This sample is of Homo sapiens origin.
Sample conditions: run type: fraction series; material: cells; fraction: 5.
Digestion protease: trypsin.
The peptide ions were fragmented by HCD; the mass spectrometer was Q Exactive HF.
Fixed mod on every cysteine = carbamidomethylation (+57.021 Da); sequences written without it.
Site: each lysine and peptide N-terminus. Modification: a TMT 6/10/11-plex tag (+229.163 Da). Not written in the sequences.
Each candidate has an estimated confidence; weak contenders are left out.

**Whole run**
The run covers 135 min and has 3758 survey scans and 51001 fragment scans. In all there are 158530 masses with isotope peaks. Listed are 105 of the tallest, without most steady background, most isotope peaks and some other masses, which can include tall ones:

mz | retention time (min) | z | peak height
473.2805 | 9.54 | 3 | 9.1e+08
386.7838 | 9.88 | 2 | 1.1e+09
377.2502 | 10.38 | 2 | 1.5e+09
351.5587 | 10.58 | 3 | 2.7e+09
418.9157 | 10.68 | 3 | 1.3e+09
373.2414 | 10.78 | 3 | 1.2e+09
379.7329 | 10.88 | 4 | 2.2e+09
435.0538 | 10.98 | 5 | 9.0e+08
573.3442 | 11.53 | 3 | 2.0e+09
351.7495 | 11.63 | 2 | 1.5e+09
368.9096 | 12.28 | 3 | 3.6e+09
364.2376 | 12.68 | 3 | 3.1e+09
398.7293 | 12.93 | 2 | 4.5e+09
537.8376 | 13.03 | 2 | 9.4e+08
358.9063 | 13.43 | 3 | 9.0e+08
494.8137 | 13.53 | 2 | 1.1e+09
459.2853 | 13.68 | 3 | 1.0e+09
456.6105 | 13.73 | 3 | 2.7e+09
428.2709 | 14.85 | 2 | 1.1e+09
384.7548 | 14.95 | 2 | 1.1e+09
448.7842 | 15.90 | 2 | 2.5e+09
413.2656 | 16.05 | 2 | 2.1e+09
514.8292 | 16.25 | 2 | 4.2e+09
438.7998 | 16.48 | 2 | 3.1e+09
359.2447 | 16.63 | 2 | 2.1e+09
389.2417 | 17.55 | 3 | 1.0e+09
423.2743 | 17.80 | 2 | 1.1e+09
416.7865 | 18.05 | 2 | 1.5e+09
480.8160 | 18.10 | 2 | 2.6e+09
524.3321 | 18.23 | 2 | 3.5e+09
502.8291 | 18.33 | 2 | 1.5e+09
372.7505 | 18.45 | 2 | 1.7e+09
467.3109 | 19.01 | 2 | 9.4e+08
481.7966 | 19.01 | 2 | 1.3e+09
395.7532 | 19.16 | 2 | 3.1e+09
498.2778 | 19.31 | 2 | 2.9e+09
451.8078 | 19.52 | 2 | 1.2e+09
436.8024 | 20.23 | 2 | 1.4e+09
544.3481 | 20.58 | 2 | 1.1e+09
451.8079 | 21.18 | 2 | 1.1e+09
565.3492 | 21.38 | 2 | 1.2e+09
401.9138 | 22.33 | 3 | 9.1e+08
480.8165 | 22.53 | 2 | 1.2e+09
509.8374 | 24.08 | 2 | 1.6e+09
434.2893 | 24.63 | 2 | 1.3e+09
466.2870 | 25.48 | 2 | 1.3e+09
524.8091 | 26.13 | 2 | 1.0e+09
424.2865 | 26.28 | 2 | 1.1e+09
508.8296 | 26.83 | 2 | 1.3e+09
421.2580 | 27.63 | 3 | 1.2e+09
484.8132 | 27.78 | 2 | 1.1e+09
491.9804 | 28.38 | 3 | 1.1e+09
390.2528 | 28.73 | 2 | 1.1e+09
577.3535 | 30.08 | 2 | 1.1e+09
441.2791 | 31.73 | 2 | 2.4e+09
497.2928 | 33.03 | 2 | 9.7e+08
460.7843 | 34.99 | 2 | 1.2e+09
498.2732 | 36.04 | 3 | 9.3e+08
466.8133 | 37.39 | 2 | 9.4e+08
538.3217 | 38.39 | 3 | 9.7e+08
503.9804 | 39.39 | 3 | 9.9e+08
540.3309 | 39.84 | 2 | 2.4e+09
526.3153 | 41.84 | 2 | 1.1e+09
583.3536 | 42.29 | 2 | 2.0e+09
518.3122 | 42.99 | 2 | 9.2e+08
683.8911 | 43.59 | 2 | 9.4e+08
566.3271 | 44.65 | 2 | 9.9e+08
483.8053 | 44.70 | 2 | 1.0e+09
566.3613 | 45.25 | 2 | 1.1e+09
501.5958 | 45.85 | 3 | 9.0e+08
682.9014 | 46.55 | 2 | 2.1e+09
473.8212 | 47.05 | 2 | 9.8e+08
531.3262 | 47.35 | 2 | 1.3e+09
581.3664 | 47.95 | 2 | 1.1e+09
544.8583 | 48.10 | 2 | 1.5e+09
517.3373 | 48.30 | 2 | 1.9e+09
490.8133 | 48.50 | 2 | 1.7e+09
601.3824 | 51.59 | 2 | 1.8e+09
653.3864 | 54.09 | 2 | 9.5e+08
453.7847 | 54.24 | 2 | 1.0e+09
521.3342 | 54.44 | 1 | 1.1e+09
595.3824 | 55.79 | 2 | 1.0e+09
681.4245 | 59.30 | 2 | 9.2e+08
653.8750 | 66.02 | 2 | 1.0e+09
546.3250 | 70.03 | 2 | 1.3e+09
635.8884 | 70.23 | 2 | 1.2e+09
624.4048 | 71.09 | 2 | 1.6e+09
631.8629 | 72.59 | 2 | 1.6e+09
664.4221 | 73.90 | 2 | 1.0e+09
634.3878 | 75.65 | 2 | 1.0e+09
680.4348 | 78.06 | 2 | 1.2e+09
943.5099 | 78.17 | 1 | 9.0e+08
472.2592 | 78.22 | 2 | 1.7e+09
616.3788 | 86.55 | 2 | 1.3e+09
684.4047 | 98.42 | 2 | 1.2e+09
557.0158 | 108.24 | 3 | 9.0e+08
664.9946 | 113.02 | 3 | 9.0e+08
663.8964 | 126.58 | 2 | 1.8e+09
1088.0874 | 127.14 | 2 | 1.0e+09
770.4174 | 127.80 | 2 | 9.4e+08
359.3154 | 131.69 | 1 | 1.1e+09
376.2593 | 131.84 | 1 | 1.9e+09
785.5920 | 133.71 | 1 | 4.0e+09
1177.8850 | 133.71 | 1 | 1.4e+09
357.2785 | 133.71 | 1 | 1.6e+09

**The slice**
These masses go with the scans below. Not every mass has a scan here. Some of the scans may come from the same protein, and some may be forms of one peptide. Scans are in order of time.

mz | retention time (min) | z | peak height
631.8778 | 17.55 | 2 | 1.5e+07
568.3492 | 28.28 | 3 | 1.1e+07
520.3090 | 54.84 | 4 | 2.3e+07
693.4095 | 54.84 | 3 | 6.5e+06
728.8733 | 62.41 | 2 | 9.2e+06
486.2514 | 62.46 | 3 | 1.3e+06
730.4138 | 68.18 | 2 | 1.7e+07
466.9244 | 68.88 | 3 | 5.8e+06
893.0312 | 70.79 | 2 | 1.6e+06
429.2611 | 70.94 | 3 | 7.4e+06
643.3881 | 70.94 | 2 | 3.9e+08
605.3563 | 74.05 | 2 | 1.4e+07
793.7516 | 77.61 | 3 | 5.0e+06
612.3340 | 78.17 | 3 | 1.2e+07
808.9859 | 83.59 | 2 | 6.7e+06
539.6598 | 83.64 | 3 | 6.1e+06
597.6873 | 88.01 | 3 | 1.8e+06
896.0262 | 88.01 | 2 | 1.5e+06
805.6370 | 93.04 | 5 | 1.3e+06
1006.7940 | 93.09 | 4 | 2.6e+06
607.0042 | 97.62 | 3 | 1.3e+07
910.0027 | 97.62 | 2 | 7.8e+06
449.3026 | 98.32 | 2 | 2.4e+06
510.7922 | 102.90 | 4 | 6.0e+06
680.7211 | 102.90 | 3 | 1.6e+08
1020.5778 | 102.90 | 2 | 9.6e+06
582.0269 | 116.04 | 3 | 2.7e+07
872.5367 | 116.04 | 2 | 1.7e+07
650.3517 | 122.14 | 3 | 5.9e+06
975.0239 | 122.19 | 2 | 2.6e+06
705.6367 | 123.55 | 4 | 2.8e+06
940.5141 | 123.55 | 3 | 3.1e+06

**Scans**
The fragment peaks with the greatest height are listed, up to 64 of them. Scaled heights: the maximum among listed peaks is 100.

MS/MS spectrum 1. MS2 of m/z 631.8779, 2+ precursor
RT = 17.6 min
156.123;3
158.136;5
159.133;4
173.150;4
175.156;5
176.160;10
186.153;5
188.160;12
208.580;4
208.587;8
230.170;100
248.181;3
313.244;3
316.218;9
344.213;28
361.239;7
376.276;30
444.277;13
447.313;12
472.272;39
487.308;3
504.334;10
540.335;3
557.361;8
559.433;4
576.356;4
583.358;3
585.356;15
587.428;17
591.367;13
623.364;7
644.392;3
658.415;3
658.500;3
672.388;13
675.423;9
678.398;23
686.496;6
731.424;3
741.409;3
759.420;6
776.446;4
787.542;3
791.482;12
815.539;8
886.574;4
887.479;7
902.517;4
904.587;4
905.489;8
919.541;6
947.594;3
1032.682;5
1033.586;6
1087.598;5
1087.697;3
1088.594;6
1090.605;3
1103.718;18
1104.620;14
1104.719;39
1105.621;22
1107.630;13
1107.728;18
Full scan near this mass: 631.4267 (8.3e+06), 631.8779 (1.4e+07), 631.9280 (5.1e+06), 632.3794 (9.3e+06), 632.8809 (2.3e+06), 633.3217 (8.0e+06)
Best match: NQLSSQK, 0.99
Fragment ions:
230.170 cleaved tag
472.272 b(2)
376.276 y(1)
344.213 b(1)
678.398 y(4)
585.356 b(3)
672.388 b(4)
444.277 a(2)
591.367 y(3)
791.482 y(5)
504.334 y(2)
316.218 a(1)
557.361 a(3)
623.364 precursor-17^2+
887.479 b(6)
759.420 b(5)
919.541 y(6)
902.517 y(6)-17
741.409 b(5)-18
487.308 y(2)-17
731.424 a(5)
644.392 a(4)

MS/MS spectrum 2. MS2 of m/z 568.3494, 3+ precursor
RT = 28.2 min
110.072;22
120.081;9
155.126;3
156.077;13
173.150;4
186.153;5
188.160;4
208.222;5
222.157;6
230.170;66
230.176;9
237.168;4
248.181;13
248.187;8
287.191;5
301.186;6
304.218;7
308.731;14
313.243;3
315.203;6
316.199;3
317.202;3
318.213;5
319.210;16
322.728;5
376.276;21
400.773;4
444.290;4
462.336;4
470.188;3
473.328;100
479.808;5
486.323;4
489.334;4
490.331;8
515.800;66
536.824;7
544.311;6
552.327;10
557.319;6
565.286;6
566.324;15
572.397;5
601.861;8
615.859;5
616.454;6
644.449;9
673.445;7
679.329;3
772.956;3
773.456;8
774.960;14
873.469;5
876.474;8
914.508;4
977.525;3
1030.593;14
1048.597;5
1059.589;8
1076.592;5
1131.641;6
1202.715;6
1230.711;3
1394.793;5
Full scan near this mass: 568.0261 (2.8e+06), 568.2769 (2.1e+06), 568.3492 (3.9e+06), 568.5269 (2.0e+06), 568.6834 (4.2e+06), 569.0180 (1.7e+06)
Best match: GKPSSDTVPK, 0.99
Fragment ions:
473.328 y(2)
230.170 cleaved tag
515.800 b(6)^2+
376.276 y(1)
566.324 b(7)^2+
1030.593 b(6)
644.449 b(2)
1059.589 y(8)
673.445 y(4)
1131.641 b(7)
557.319 b(7)-18^2+
1202.715 a(8)
616.454 a(2)
615.859 b(8)^2+
287.191 b(1)
322.728 b(2)^2+
572.397 y(3)
237.168 y(2)^2+
1230.711 b(8)

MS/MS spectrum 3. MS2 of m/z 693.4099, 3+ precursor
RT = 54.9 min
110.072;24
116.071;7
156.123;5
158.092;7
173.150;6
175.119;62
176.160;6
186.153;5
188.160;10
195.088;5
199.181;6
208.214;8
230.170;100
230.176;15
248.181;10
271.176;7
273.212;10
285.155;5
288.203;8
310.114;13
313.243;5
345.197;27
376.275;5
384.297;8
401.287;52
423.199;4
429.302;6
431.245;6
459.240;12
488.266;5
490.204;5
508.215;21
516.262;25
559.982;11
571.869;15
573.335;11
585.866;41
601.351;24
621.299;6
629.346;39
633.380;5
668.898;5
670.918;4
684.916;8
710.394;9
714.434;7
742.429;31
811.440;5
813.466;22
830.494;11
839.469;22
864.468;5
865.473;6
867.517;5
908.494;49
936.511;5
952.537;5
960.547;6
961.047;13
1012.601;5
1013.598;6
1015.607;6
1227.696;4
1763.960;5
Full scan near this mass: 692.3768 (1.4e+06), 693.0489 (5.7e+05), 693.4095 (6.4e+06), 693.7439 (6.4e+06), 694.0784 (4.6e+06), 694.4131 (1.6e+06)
Best match: DNGLLAKPTHGDIIR, 0.99
Fragment ions:
230.170 cleaved tag
175.119 y(1)
401.287 y(3)
908.494 y(8)
585.866 b(7)^2+
629.346 b(4)
742.429 b(5)
345.197 b(1)
516.262 b(3)
110.072 Imm-H
601.351 a(4)
839.469 b(12)^2+
813.466 b(6)
508.215 int PTHGD
310.114 int HGD
459.240 b(2)
573.335 y(5)
710.394 y(6)
684.916 b(9)^2+
288.203 y(2)
714.434 a(5)
158.092 y(1)-17
271.176 y(2)-17
431.245 a(2)
429.302 int AK
621.299 int PTHGDI
668.898 y(10)^2+
285.155 int NGL
488.266 a(3)
811.440 y(7)
195.088 int HG
867.517 y(14)^2+
633.380 y(9)^2+
423.199 int HGDI

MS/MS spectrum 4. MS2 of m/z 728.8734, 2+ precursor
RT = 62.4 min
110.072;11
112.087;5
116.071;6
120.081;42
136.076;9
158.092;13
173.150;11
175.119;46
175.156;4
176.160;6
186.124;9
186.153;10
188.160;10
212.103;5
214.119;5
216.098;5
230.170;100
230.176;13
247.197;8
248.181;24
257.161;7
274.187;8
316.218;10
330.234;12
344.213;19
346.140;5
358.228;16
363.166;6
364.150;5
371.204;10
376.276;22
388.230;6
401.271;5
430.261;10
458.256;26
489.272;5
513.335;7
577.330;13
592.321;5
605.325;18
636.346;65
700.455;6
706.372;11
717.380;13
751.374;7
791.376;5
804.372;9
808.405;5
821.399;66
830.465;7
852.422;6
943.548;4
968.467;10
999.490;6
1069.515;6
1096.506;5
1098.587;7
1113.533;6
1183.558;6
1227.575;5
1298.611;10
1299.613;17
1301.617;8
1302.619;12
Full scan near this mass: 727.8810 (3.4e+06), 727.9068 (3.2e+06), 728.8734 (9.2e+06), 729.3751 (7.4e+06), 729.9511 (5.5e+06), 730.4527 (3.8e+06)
Best match: NNFTDFTNVR, 0.99
Fragment ions:
230.170 cleaved tag
821.399 b(5)
636.346 y(5)
175.119 y(1)
120.081 Imm-F
458.256 b(2)
344.213 b(1)
605.325 b(3)
577.330 a(3)
158.092 y(1)-17
706.372 b(4)
968.467 b(6)
371.204 y(3)-17
430.261 a(2)
316.218 a(1)
804.372 b(5)-17
186.124 int NV-28
274.187 y(2)
751.374 y(6)
257.161 y(2)-17
852.422 y(7)
999.490 y(8)
1183.558 b(8)
1113.533 y(9)
388.230 y(3)
1069.515 b(7)
363.166 int NFT
216.098 int TN
346.140 int FTD-18
112.087 Imm-R-17
214.119 int NV
364.150 int FTD
1096.506 y(9)-17

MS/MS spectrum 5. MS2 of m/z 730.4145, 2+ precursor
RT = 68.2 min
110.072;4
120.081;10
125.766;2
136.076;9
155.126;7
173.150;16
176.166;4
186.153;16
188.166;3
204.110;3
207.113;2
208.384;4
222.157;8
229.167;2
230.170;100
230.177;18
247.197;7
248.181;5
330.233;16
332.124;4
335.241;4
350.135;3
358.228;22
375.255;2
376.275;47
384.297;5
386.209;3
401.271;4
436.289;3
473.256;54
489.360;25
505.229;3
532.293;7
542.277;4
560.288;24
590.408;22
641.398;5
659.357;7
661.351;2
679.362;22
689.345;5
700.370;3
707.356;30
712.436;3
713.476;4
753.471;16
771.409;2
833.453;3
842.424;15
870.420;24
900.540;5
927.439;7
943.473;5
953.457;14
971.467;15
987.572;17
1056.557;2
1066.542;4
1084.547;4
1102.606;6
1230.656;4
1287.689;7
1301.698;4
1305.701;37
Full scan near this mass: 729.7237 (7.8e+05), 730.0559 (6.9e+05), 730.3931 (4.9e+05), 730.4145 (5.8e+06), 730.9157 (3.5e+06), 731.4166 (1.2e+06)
Best match: QDSFYTLK, 0.99
Fragment ions:
230.170 cleaved tag
473.256 b(2)
376.275 y(1)
707.356 b(4)
489.360 y(2)
560.288 b(3)
870.420 b(5)
358.228 b(1)
679.362 a(4)
590.408 y(3)
987.572 y(6)
330.233 a(1)
753.471 y(4)
971.467 b(6)
842.424 a(5)
953.457 b(6)-18
120.081 Imm-F
136.076 Imm-Y
532.293 a(3)
1102.606 y(7)
943.473 a(6)
689.345 b(4)-18
900.540 y(5)
1084.547 b(7)
542.277 b(3)-18
332.124 int DSF-18
1066.542 b(7)-18
350.135 int DSF
1056.557 a(7)

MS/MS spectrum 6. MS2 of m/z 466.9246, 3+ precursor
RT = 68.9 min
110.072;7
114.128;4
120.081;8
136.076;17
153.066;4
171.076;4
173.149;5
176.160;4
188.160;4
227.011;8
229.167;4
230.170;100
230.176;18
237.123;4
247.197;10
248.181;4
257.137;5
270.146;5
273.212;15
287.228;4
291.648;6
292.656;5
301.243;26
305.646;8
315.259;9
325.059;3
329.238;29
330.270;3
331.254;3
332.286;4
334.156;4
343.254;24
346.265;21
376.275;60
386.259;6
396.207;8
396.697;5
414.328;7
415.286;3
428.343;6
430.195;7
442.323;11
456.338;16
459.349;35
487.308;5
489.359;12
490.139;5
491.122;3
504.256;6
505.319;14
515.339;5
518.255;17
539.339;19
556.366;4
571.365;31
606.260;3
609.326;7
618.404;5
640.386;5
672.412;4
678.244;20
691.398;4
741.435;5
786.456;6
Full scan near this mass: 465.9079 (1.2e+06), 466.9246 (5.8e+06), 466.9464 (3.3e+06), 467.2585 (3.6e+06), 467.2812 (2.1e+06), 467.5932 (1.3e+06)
Best match: no peptide assigned

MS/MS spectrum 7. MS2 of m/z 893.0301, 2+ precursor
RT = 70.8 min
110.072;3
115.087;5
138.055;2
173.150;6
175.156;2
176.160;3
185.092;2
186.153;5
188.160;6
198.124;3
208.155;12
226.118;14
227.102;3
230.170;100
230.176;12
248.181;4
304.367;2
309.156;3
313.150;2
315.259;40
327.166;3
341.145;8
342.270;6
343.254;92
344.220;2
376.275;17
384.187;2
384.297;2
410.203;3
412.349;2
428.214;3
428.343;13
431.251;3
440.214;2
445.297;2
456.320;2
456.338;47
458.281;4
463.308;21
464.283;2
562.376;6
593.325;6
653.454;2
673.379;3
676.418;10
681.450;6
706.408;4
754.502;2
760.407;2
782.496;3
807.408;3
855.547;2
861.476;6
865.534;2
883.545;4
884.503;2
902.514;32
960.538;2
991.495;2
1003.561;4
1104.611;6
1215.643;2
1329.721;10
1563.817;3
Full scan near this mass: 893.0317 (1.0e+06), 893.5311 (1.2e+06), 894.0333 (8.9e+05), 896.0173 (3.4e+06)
Best match: LLPQTTPENVSK, 0.99
Fragment ions:
230.170 cleaved tag
343.254 b(1)
456.338 b(2)
315.259 a(1)
902.514 y(6)
463.308 y(2)
376.275 y(1)
226.118 int PQ
428.343 a(2)
676.418 y(4)
1329.721 y(10)
341.145 int PEN
1104.611 y(8)
681.450 b(4)
562.376 y(3)
883.545 b(6)
1003.561 y(7)
327.166 int PQT
782.496 b(5)
198.124 int PQ-28
227.102 int PE
428.214 int PQTT
309.156 int PQT-18
440.214 int PENV
865.534 b(6)-18
754.502 a(5)
1215.643 y(9)-17
445.297 y(2)-18
855.547 a(6)
653.454 a(4)

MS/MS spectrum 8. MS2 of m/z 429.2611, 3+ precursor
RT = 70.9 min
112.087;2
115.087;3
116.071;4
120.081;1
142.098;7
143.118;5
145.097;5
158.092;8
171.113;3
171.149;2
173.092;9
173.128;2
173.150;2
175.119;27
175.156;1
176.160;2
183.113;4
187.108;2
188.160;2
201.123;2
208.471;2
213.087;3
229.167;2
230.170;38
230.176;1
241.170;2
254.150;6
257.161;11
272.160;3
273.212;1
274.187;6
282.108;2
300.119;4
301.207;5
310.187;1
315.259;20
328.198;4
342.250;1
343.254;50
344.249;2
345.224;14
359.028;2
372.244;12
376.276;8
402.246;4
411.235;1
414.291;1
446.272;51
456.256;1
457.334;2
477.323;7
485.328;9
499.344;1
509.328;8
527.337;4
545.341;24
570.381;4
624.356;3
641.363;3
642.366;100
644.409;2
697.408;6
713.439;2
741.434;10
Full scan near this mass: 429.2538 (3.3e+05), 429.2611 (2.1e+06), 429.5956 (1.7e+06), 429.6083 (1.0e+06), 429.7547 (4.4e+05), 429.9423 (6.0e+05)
Best match: LPSDVVTAVR, 0.99
Fragment ions:
642.366 b(4)
446.272 y(4)
343.254 b(1)
230.170 cleaved tag
175.119 y(1)
545.341 y(5)
315.259 a(1)
345.224 y(3)
257.161 y(2)-17
741.434 b(5)
173.092 int TA
158.092 y(1)-17
509.328 b(3)-18
274.187 y(2)
254.150 int VTA-18
145.097 int TA-28
143.118 int AV-28
183.113 int VT-18
527.337 b(3)
328.198 y(3)-17
300.119 int PSD
171.113 int AV
624.356 b(4)-18
272.160 int VTA
173.128 int VT-28
201.123 int VT
644.409 y(6)
282.108 int PSD-18
713.439 a(5)
112.087 Imm-R-17
499.344 a(3)

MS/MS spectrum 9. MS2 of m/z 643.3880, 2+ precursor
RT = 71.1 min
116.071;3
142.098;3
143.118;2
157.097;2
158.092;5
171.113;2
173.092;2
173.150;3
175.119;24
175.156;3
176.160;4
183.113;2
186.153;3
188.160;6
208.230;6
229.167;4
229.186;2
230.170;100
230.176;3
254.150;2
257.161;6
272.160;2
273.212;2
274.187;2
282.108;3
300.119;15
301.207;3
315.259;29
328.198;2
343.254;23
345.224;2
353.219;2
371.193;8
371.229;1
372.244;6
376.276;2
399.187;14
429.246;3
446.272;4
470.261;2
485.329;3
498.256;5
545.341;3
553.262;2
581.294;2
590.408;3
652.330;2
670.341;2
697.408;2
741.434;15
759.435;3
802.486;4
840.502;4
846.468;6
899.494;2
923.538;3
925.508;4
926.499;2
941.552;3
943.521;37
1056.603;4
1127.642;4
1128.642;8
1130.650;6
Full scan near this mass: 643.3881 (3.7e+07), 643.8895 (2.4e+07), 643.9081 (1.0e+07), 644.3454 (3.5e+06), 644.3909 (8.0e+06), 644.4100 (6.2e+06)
The same neutral mass as scan 8, at another charge and at about the same time. Shared peaks include that scan's b(1), b(5), y(1), y(2), y(3), y(4) and y(5).
Best match: LPSDVVTAVR, 0.99
Fragment ions:
230.170 cleaved tag
943.521 y(9)
315.259 a(1)
175.119 y(1)
343.254 b(1)
300.119 int PSD
741.434 b(5)
399.187 int PSDV
257.161 y(2)-17
846.468 y(8)
498.256 int PSDVV
158.092 y(1)-17
840.502 b(6)
446.272 y(4)
925.508 y(9)-18
282.108 int PSD-18
545.341 y(5)
429.246 y(4)-17
923.538 b(7)-18
759.435 y(7)
941.552 b(7)
345.224 y(3)
173.092 int TA
272.160 int VTA
328.198 y(3)-17
171.113 int AV
254.150 int VTA-18
926.499 y(9)-17
274.187 y(2)
143.118 int AV-28
371.229 int VVTA

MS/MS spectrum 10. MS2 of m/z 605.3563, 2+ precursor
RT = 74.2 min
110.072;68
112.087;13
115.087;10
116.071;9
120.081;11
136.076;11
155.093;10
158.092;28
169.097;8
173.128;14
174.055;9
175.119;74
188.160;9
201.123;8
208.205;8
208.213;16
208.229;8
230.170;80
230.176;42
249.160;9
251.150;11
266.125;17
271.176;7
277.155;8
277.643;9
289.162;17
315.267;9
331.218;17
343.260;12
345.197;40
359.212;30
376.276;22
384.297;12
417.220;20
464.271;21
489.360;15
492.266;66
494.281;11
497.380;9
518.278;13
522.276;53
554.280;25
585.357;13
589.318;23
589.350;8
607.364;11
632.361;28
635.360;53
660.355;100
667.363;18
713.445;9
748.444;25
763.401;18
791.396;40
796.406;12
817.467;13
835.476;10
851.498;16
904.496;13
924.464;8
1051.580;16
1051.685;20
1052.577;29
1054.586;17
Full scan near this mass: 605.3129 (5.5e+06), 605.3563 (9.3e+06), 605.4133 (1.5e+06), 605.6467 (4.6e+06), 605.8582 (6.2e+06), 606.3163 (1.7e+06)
Best match: EYILSSLR, 0.99
Fragment ions:
230.170 cleaved tag
175.119 y(1)
635.360 b(3)
522.276 b(2)
359.212 b(1)
158.092 y(1)-17
748.444 b(4)
331.218 a(1)
851.498 y(7)
817.467 b(5)-18
904.496 b(6)-18
112.087 Imm-R-17
607.364 a(3)
494.281 a(2)
136.076 Imm-Y
835.476 b(5)
271.176 y(2)-17

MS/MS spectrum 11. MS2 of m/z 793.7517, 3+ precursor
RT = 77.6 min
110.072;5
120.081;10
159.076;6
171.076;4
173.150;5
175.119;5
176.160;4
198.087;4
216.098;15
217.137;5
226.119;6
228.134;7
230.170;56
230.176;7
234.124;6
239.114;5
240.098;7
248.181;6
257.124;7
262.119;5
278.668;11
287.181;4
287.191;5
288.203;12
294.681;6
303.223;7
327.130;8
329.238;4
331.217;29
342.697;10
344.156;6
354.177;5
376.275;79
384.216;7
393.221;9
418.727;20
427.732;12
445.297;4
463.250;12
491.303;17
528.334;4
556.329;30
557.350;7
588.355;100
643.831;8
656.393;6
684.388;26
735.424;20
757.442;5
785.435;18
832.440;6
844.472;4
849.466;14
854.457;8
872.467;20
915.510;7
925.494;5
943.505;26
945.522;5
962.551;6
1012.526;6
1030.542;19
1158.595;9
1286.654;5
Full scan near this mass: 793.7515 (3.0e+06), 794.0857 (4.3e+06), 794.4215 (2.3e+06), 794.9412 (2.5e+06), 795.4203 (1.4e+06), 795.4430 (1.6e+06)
Best match: TPQQTSASQQMLNFPDK, 0.99
Fragment ions:
588.355 y(3)
376.275 y(1)
230.170 cleaved tag
556.329 b(3)
331.217 b(1)
684.388 b(4)
943.505 b(7)
735.424 y(4)
872.467 b(6)
1030.542 b(8)
785.435 b(5)
491.303 y(2)
216.098 int SQ
849.466 y(5)
120.081 Imm-F
1158.595 b(9)
854.457 b(6)-18
915.510 a(7)
303.223 a(1)
257.124 int QQ
228.134 int LN
344.156 int SQQ
656.393 a(4)
294.681 y(3)^2+
962.551 y(6)
226.119 int PQ
159.076 int SA
832.440 y(5)-17
234.124 int NF-28
1012.526 b(8)-18
925.494 b(7)-18
757.442 a(5)
1286.654 b(10)
262.119 int NF
354.177 int PQQ
945.522 y(6)-17
198.087 int SQ-18
844.472 a(6)
528.334 a(3)

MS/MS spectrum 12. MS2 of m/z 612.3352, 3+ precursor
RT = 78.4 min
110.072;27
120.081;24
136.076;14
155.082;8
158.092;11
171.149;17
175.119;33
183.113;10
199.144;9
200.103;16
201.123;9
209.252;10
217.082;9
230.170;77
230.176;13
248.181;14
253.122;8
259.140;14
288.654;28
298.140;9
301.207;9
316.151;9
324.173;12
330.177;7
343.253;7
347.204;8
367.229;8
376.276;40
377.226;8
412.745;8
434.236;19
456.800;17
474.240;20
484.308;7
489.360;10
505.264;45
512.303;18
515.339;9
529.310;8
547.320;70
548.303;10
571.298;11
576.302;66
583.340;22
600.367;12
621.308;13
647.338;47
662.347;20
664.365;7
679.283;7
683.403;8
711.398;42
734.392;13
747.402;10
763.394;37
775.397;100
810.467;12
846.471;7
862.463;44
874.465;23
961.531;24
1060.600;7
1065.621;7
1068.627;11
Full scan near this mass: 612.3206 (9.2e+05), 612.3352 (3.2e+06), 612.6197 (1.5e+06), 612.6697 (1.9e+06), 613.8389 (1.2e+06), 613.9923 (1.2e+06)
Best match: AM(ox)GAAQVVVTDLSATR, 0.99
Fragment ions:
775.397 b(6)
230.170 cleaved tag
547.320 y(5)
576.302 b(4)
647.338 b(5)
505.264 b(3)
862.463 y(8)
711.398 b(6)-64
763.394 y(7)
175.119 y(1)
961.531 y(9)
874.465 b(7)
583.340 b(5)-64
662.347 y(6)
434.236 y(4)
512.303 b(4)-64
171.149 int VV-28
200.103 int AQ
259.140 y(2)-17
810.467 b(7)-64
158.092 y(1)-17
548.303 a(4)
183.113 int VT-18
747.402 a(6)
298.140 int VTD-18
199.144 int VV
316.151 int VTD
217.082 int TD
201.123 int VT
301.207 b(1)
529.310 y(5)-18
347.204 y(3)
330.177 y(3)-17
1060.600 y(10)
846.471 a(7)

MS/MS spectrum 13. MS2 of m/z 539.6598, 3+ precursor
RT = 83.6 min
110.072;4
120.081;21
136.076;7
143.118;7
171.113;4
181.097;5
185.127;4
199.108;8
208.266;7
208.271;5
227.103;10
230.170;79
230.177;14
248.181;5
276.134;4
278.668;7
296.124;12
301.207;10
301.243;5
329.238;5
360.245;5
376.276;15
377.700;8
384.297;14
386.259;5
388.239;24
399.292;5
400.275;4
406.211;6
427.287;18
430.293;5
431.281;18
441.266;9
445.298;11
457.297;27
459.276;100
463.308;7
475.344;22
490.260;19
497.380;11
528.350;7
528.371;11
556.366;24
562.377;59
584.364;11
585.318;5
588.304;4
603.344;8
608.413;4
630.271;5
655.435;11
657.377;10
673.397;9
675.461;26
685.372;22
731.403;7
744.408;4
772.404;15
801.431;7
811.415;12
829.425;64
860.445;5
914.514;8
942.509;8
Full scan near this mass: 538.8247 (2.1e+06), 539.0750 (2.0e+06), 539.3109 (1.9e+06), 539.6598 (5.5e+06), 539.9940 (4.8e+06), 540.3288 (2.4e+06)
Best match: ASAPESGLLSKV, 0.99
Fragment ions:
459.276 b(3)
230.170 cleaved tag
829.425 b(7)
562.377 y(3)
675.461 y(4)
388.239 b(2)
475.344 y(2)
685.372 b(5)
427.287 int SK-18
431.281 a(3)
772.404 b(6)
811.415 b(7)-18
445.298 int SK
657.377 a(5)
301.207 b(1)
227.103 int PE
441.266 b(3)-18
942.509 b(8)
914.514 a(8)
199.108 int PE-28
801.431 a(7)
143.118 int GL-28
386.259 y(5)-17^2+
360.245 a(2)
744.408 a(6)
171.113 int GL

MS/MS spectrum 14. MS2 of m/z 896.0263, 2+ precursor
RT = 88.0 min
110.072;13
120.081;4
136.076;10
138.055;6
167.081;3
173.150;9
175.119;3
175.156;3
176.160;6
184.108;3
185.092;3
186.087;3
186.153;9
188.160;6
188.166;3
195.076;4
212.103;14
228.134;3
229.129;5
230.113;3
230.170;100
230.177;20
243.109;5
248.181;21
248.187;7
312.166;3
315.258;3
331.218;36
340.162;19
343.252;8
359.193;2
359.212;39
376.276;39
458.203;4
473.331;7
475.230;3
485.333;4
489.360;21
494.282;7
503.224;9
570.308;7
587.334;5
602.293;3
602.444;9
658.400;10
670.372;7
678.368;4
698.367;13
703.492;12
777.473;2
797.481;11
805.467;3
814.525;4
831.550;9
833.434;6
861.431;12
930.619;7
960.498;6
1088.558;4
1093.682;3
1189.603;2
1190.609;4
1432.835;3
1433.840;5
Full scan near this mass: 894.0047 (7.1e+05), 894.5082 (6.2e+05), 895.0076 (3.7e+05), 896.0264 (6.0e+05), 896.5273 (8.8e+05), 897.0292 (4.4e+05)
Best match: EPNQYVQTILK, 0.99
Fragment ions:
230.170 cleaved tag
359.212 b(1)
376.276 y(1)
331.218 a(1)
489.360 y(2)
340.162 int PNQ
698.367 b(4)
861.431 b(5)
703.492 y(4)
136.076 Imm-Y
602.444 y(3)
831.550 y(5)
503.224 int PNQY
670.372 a(4)
930.619 y(6)
570.308 b(3)
960.498 b(6)
833.434 a(5)
1088.558 b(7)
814.525 y(5)-17
1093.682 y(7)
1432.835 y(10)
602.293 int PNQYV
1189.603 b(8)

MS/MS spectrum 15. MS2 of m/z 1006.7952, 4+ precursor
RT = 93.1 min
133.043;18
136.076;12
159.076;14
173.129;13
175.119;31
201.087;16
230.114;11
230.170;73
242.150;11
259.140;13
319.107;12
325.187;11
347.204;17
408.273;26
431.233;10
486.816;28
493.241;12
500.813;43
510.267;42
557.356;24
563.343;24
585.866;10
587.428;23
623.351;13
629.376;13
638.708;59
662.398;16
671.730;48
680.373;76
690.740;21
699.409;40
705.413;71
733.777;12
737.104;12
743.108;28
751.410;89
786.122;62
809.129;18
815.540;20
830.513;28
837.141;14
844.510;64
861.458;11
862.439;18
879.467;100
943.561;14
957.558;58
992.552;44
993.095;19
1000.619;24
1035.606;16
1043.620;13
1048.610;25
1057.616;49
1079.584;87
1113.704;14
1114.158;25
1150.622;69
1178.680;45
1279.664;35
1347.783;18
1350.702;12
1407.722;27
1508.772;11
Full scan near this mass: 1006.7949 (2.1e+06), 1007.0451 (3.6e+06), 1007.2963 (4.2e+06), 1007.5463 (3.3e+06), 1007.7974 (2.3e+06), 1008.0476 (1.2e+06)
Best match: KVEGQLGCKPEVTIECTGAEASIQAGIYATR, 0.99
Fragment ions:
879.467 y(8)
751.410 y(7)
1079.584 y(10)
680.373 y(6)
230.170 cleaved tag
705.413 b(13)^3+
1150.622 y(11)
844.510 b(9)^2+
786.122 b(15)^3+
638.708 b(11)^3+
957.558 b(11)^2+
1057.616 b(13)^2+
671.730 b(12)^3+
1178.680 b(15)^2+
992.552 y(9)
500.813 b(5)^2+
510.267 y(4)
1279.664 y(12)
175.119 y(1)
743.108 b(14)^3+
1407.722 y(14)
408.273 b(3)^2+
1048.610 b(13)-18^2+
1114.158 b(14)^2+
1000.619 b(5)
557.356 b(6)^2+
563.343 b(9)^3+
587.428 b(1)
815.540 b(3)
133.043 Imm-C(cam)
862.439 y(8)-17
347.204 y(3)
201.087 int AE
1113.704 b(6)
159.076 int TG
259.140 y(2)-17
623.351 y(5)
1350.702 y(13)
136.076 Imm-Y
493.241 y(4)-17
319.107 int CTG
242.150 int QL
1508.772 y(15)
230.114 int TGA
861.458 y(8)-18
585.866 b(7)^2+
431.233 y(8)-18^2+

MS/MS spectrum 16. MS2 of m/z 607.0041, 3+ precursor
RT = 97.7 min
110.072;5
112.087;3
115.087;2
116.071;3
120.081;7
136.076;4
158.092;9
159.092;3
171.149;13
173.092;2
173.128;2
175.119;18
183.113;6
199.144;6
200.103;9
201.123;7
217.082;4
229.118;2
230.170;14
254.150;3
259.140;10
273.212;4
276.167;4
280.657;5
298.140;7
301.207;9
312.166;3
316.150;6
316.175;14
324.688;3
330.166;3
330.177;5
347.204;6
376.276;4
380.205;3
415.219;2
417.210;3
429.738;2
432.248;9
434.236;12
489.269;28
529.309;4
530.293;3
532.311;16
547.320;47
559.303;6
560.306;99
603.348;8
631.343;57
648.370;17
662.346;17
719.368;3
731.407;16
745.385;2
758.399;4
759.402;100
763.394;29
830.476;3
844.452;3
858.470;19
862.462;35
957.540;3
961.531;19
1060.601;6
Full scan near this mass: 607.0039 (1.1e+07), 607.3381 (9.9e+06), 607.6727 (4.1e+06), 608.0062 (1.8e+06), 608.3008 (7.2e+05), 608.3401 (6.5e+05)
Compared with scan 12, the neutral mass is about 15.99 Da lighter. The peaks in common include scan 12's y(3), y(4), y(5), y(6), y(7), y(8), y(9) and y(10). Shifted by that mass: scan 12's b(3) to 489.269, b(4) to 560.306, b(5) to 631.343, b(6) to 759.402, b(7) to 858.470.
Best match: AMGAAQVVVTDLSATR, 0.99
Fragment ions:
759.402 b(6)
560.306 b(4)
631.343 b(5)
547.320 y(5)
862.462 y(8)
763.394 y(7)
489.269 b(3)
961.531 y(9)
858.470 b(7)
175.119 y(1)
662.346 y(6)
532.311 a(4)
731.407 a(6)
230.170 cleaved tag
171.149 int VV-28
434.236 y(4)
259.140 y(2)-17
301.207 b(1)
158.092 y(1)-17
432.248 b(2)
200.103 int AQ
603.348 a(5)
201.123 int VT
298.140 int VTD-18
199.144 int VV
347.204 y(3)
1060.601 y(10)
183.113 int VT-18
316.150 int VTD
330.177 y(3)-17
273.212 a(1)
217.082 int TD
276.167 y(2)
529.309 y(5)-18
830.476 a(7)
844.452 y(8)-18
957.540 b(8)
530.293 y(5)-17
112.087 Imm-R-17
417.210 y(4)-17
330.166 int TDL
415.219 int VVTD
173.128 int VT-28
229.118 int DL
173.092 int AT
745.385 y(7)-18

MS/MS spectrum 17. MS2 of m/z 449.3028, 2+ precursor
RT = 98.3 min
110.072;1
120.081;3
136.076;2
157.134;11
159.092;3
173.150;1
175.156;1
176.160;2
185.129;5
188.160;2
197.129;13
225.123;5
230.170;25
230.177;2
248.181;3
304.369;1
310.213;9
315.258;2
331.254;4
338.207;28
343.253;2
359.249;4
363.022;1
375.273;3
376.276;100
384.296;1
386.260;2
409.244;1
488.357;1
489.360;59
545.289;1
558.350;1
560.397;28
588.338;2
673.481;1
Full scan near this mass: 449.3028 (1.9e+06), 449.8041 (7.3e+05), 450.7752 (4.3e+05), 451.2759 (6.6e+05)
Best match: no reliable match

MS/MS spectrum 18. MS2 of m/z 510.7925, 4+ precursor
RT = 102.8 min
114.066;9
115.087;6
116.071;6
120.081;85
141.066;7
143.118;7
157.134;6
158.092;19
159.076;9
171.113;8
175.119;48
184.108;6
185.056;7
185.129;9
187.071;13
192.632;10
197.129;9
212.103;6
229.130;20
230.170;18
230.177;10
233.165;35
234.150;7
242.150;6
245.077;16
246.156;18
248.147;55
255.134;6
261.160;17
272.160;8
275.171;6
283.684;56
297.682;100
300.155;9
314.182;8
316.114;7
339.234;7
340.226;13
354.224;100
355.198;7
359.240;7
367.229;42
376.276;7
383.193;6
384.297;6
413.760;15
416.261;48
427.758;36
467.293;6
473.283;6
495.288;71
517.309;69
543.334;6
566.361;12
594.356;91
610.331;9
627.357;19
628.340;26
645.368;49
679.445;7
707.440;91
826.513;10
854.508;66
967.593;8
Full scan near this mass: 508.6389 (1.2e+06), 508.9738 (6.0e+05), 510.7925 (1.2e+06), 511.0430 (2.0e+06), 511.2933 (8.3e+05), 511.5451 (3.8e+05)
Best match: HQVLFIADEIQTGLAR, 0.99
Fragment ions:
297.682 b(3)^2+
354.224 b(4)^2+
707.440 b(4)
594.356 b(3)
120.081 Imm-F
495.288 b(2)
517.309 y(5)
854.508 b(5)
248.147 b(2)^2+
645.368 y(6)
416.261 y(4)
175.119 y(1)
367.229 b(1)
427.758 b(5)^2+
233.165 int LF-28
628.340 y(6)-17
229.130 y(2)-17
627.357 y(6)-18
158.092 y(1)-17
230.170 cleaved tag
246.156 y(2)
261.160 int LF
245.077 int DE
187.071 int AD
566.361 a(3)
826.513 a(5)
159.076 int TG
300.155 int IAD
185.129 int IA
314.182 y(6)-18^2+
967.593 b(6)
272.160 int TGL
171.113 int GL
359.240 y(3)
143.118 int GL-28
679.445 a(4)
339.234 a(1)
316.114 int ADE
141.066 int TG-18
242.150 int IQ
157.134 int IA-28
467.293 a(2)

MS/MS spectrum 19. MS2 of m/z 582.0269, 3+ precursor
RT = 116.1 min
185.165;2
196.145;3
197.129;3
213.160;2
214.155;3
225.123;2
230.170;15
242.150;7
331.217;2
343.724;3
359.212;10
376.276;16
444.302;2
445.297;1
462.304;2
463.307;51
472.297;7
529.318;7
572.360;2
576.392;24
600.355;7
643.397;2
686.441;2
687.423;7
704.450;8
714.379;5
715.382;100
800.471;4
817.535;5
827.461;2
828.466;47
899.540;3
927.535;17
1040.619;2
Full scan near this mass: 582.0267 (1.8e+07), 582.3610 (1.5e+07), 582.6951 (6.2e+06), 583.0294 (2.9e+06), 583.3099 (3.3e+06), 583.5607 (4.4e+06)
Best match: EIGADLVLQISK, 0.99
Fragment ions:
715.382 b(5)
463.307 y(2)
828.466 b(6)
576.392 y(3)
927.535 b(7)
376.276 y(1)
230.170 cleaved tag
359.212 b(1)
704.450 y(4)
687.423 y(4)-17
529.318 b(3)
600.355 b(4)
242.150 int LQ
472.297 b(2)
817.535 y(5)
800.471 a(6)
343.724 y(4)-18^2+
214.155 int LQ-28
899.540 a(7)
1040.619 b(8)
444.302 a(2)
331.217 a(1)
185.165 int LV-28
572.360 a(4)
686.441 y(4)-18
213.160 int LV
445.297 y(2)-18

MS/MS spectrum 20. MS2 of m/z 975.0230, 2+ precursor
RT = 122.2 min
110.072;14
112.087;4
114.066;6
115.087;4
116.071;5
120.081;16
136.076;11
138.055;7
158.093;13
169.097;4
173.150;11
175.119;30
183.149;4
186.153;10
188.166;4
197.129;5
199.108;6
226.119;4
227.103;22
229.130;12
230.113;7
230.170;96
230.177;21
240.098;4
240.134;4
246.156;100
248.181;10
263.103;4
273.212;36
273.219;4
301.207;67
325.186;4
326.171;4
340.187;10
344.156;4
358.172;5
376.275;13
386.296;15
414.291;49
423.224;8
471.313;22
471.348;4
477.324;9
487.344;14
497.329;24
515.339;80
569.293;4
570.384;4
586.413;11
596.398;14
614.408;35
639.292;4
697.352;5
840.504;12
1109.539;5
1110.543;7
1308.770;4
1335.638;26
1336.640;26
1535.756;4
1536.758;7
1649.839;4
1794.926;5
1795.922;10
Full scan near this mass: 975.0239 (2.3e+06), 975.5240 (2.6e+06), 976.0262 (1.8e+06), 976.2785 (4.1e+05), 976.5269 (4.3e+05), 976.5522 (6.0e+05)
Best match: ALTVPELTQQMFDAR, 0.99
Fragment ions:
246.156 y(2)
230.170 cleaved tag
515.339 b(3)
301.207 b(1)
414.291 b(2)
273.212 a(1)
614.408 b(4)
175.119 y(1)
1336.640 y(11) isotope
1335.638 y(11)
497.329 b(3)-18
227.103 int PE
120.081 Imm-F
386.296 a(2)
487.344 a(3)
596.398 b(4)-18
158.093 y(1)-17
229.130 y(2)-17
840.504 b(6)
586.413 a(4)
340.187 int PEL
1110.543 y(9) isotope
1536.758 y(13) isotope
230.113 int TQ
199.108 int PE-28
197.129 int VP
1109.539 y(9)
358.172 int TQQ
697.352 int PELTQQ
326.171 int VPE
639.292 y(5)
344.156 y(3)-17
569.293 int PELTQ
1535.756 y(13)
112.087 Imm-R-17
263.103 int FD

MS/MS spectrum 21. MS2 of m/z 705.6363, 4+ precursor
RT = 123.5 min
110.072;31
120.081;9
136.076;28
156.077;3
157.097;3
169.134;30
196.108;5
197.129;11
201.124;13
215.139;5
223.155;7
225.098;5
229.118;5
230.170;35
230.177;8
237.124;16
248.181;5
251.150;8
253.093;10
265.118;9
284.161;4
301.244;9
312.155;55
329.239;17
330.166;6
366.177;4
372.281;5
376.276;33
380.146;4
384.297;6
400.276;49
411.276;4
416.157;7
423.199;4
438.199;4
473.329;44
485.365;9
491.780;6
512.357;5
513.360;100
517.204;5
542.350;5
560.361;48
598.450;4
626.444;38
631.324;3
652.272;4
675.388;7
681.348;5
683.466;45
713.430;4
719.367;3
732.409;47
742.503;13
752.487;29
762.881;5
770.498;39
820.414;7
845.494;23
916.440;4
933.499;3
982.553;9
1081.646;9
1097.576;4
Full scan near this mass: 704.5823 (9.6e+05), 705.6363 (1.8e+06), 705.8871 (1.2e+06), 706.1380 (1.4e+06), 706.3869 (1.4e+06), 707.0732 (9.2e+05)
Best match: VALIGSPVDLTYTYDHLGDSPK, 0.99
Fragment ions:
513.360 b(3)
312.155 int PVD
400.276 b(2)
560.361 y(3)
732.409 y(5)
683.466 b(5)
473.329 y(2)
770.498 b(6)
626.444 b(4)
230.170 cleaved tag
376.276 y(1)
110.072 Imm-H
169.134 int PV-28
752.487 b(6)-18
136.076 Imm-Y
845.494 y(6)
329.239 b(1)
237.124 int TY-28
742.503 a(6)
201.124 int DL-28
197.129 int PV
253.093 int DH
1081.646 b(9)
982.553 y(7)
485.365 a(3)
301.244 a(1)
265.118 int TY
251.150 int HL
223.155 int HL-28
675.388 y(4)
416.157 int YDH
491.780 y(7)^2+
330.166 int DLT
542.350 y(3)-18
372.281 a(2)
517.204 int TYDH
681.348 y(10)^2+
229.118 int DL
215.139 int LT
225.098 int DH-28
762.881 y(11)^2+
1097.576 y(8)
366.177 int DHL
380.146 int TYD
284.161 int SPV
598.450 a(4)
423.199 int DHLG

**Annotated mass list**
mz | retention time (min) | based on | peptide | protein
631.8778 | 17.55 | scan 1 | NQLSSQK | SLC17A5
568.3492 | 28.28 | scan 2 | GKPSSDTVPK | TOP2B
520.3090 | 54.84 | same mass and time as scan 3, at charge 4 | DNGLLAKPTHGDIIR | OAT
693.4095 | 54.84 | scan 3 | DNGLLAKPTHGDIIR | OAT
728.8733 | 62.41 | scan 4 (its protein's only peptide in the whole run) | NNFTDFTNVR | HINT3 (rests on one peptide)
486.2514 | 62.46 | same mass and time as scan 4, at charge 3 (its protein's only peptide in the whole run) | NNFTDFTNVR | HINT3 (rests on one peptide)
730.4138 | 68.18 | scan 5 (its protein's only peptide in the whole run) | QDSFYTLK | RAB31 (rests on one peptide)
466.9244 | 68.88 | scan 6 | unknown | -
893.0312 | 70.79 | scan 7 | LLPQTTPENVSK | MICAL3
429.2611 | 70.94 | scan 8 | LPSDVVTAVR | OAT
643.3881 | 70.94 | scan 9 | LPSDVVTAVR | OAT
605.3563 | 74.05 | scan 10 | EYILSSLR | SLC17A5
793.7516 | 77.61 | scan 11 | TPQQTSASQQMLNFPDK | SMARCC2
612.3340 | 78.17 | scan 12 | AM(ox)GAAQVVVTDLSATR | SORD
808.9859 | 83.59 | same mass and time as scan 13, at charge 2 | ASAPESGLLSKV | ISOC1
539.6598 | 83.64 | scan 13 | ASAPESGLLSKV | ISOC1
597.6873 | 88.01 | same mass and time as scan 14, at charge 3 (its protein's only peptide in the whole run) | EPNQYVQTILK | RALGAPB (rests on one peptide)
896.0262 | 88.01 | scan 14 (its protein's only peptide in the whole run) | EPNQYVQTILK | RALGAPB (rests on one peptide)
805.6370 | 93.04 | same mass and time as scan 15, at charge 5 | KVEGQLGCKPEVTIECTGAEASIQAGIYATR | SORD
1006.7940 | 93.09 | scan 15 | KVEGQLGCKPEVTIECTGAEASIQAGIYATR | SORD
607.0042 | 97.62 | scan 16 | AMGAAQVVVTDLSATR | SORD
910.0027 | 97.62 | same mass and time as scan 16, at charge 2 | AMGAAQVVVTDLSATR | SORD
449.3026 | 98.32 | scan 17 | unknown | -
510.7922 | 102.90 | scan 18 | HQVLFIADEIQTGLAR | OAT
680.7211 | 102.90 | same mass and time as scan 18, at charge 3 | HQVLFIADEIQTGLAR | OAT
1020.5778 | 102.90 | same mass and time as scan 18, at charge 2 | HQVLFIADEIQTGLAR | OAT
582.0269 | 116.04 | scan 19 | EIGADLVLQISK | SORD
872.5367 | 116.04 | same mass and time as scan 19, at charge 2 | EIGADLVLQISK | SORD
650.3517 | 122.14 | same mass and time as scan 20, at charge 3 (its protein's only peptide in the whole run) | ALTVPELTQQMFDAR | TUBB6 (rests on one peptide)
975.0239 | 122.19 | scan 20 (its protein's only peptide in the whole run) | ALTVPELTQQMFDAR | TUBB6 (rests on one peptide)
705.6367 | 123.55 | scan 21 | VALIGSPVDLTYTYDHLGDSPK | NDUFS1
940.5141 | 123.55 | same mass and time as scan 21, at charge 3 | VALIGSPVDLTYTYDHLGDSPK | NDUFS1

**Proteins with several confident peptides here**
- Scans 1 and 10: 2 peptides of Sialin (SLC17A5, Q9NRA2). These scans cover residues 264-278 of its 495 residues.
- Scans 3, 8, 9 and 18: 3 peptides of Ornithine aminotransferase, mitochondrial (OAT, P04181). These scans cover residues 256-271, 363-372 and 399-413 of its 439 residues.
- Scans 12, 15, 16 and 19: 3 peptides of Sorbitol dehydrogenase (SORD, Q00796). These scans cover residues 194-209, 215-226 and 235-265 of its 357 residues.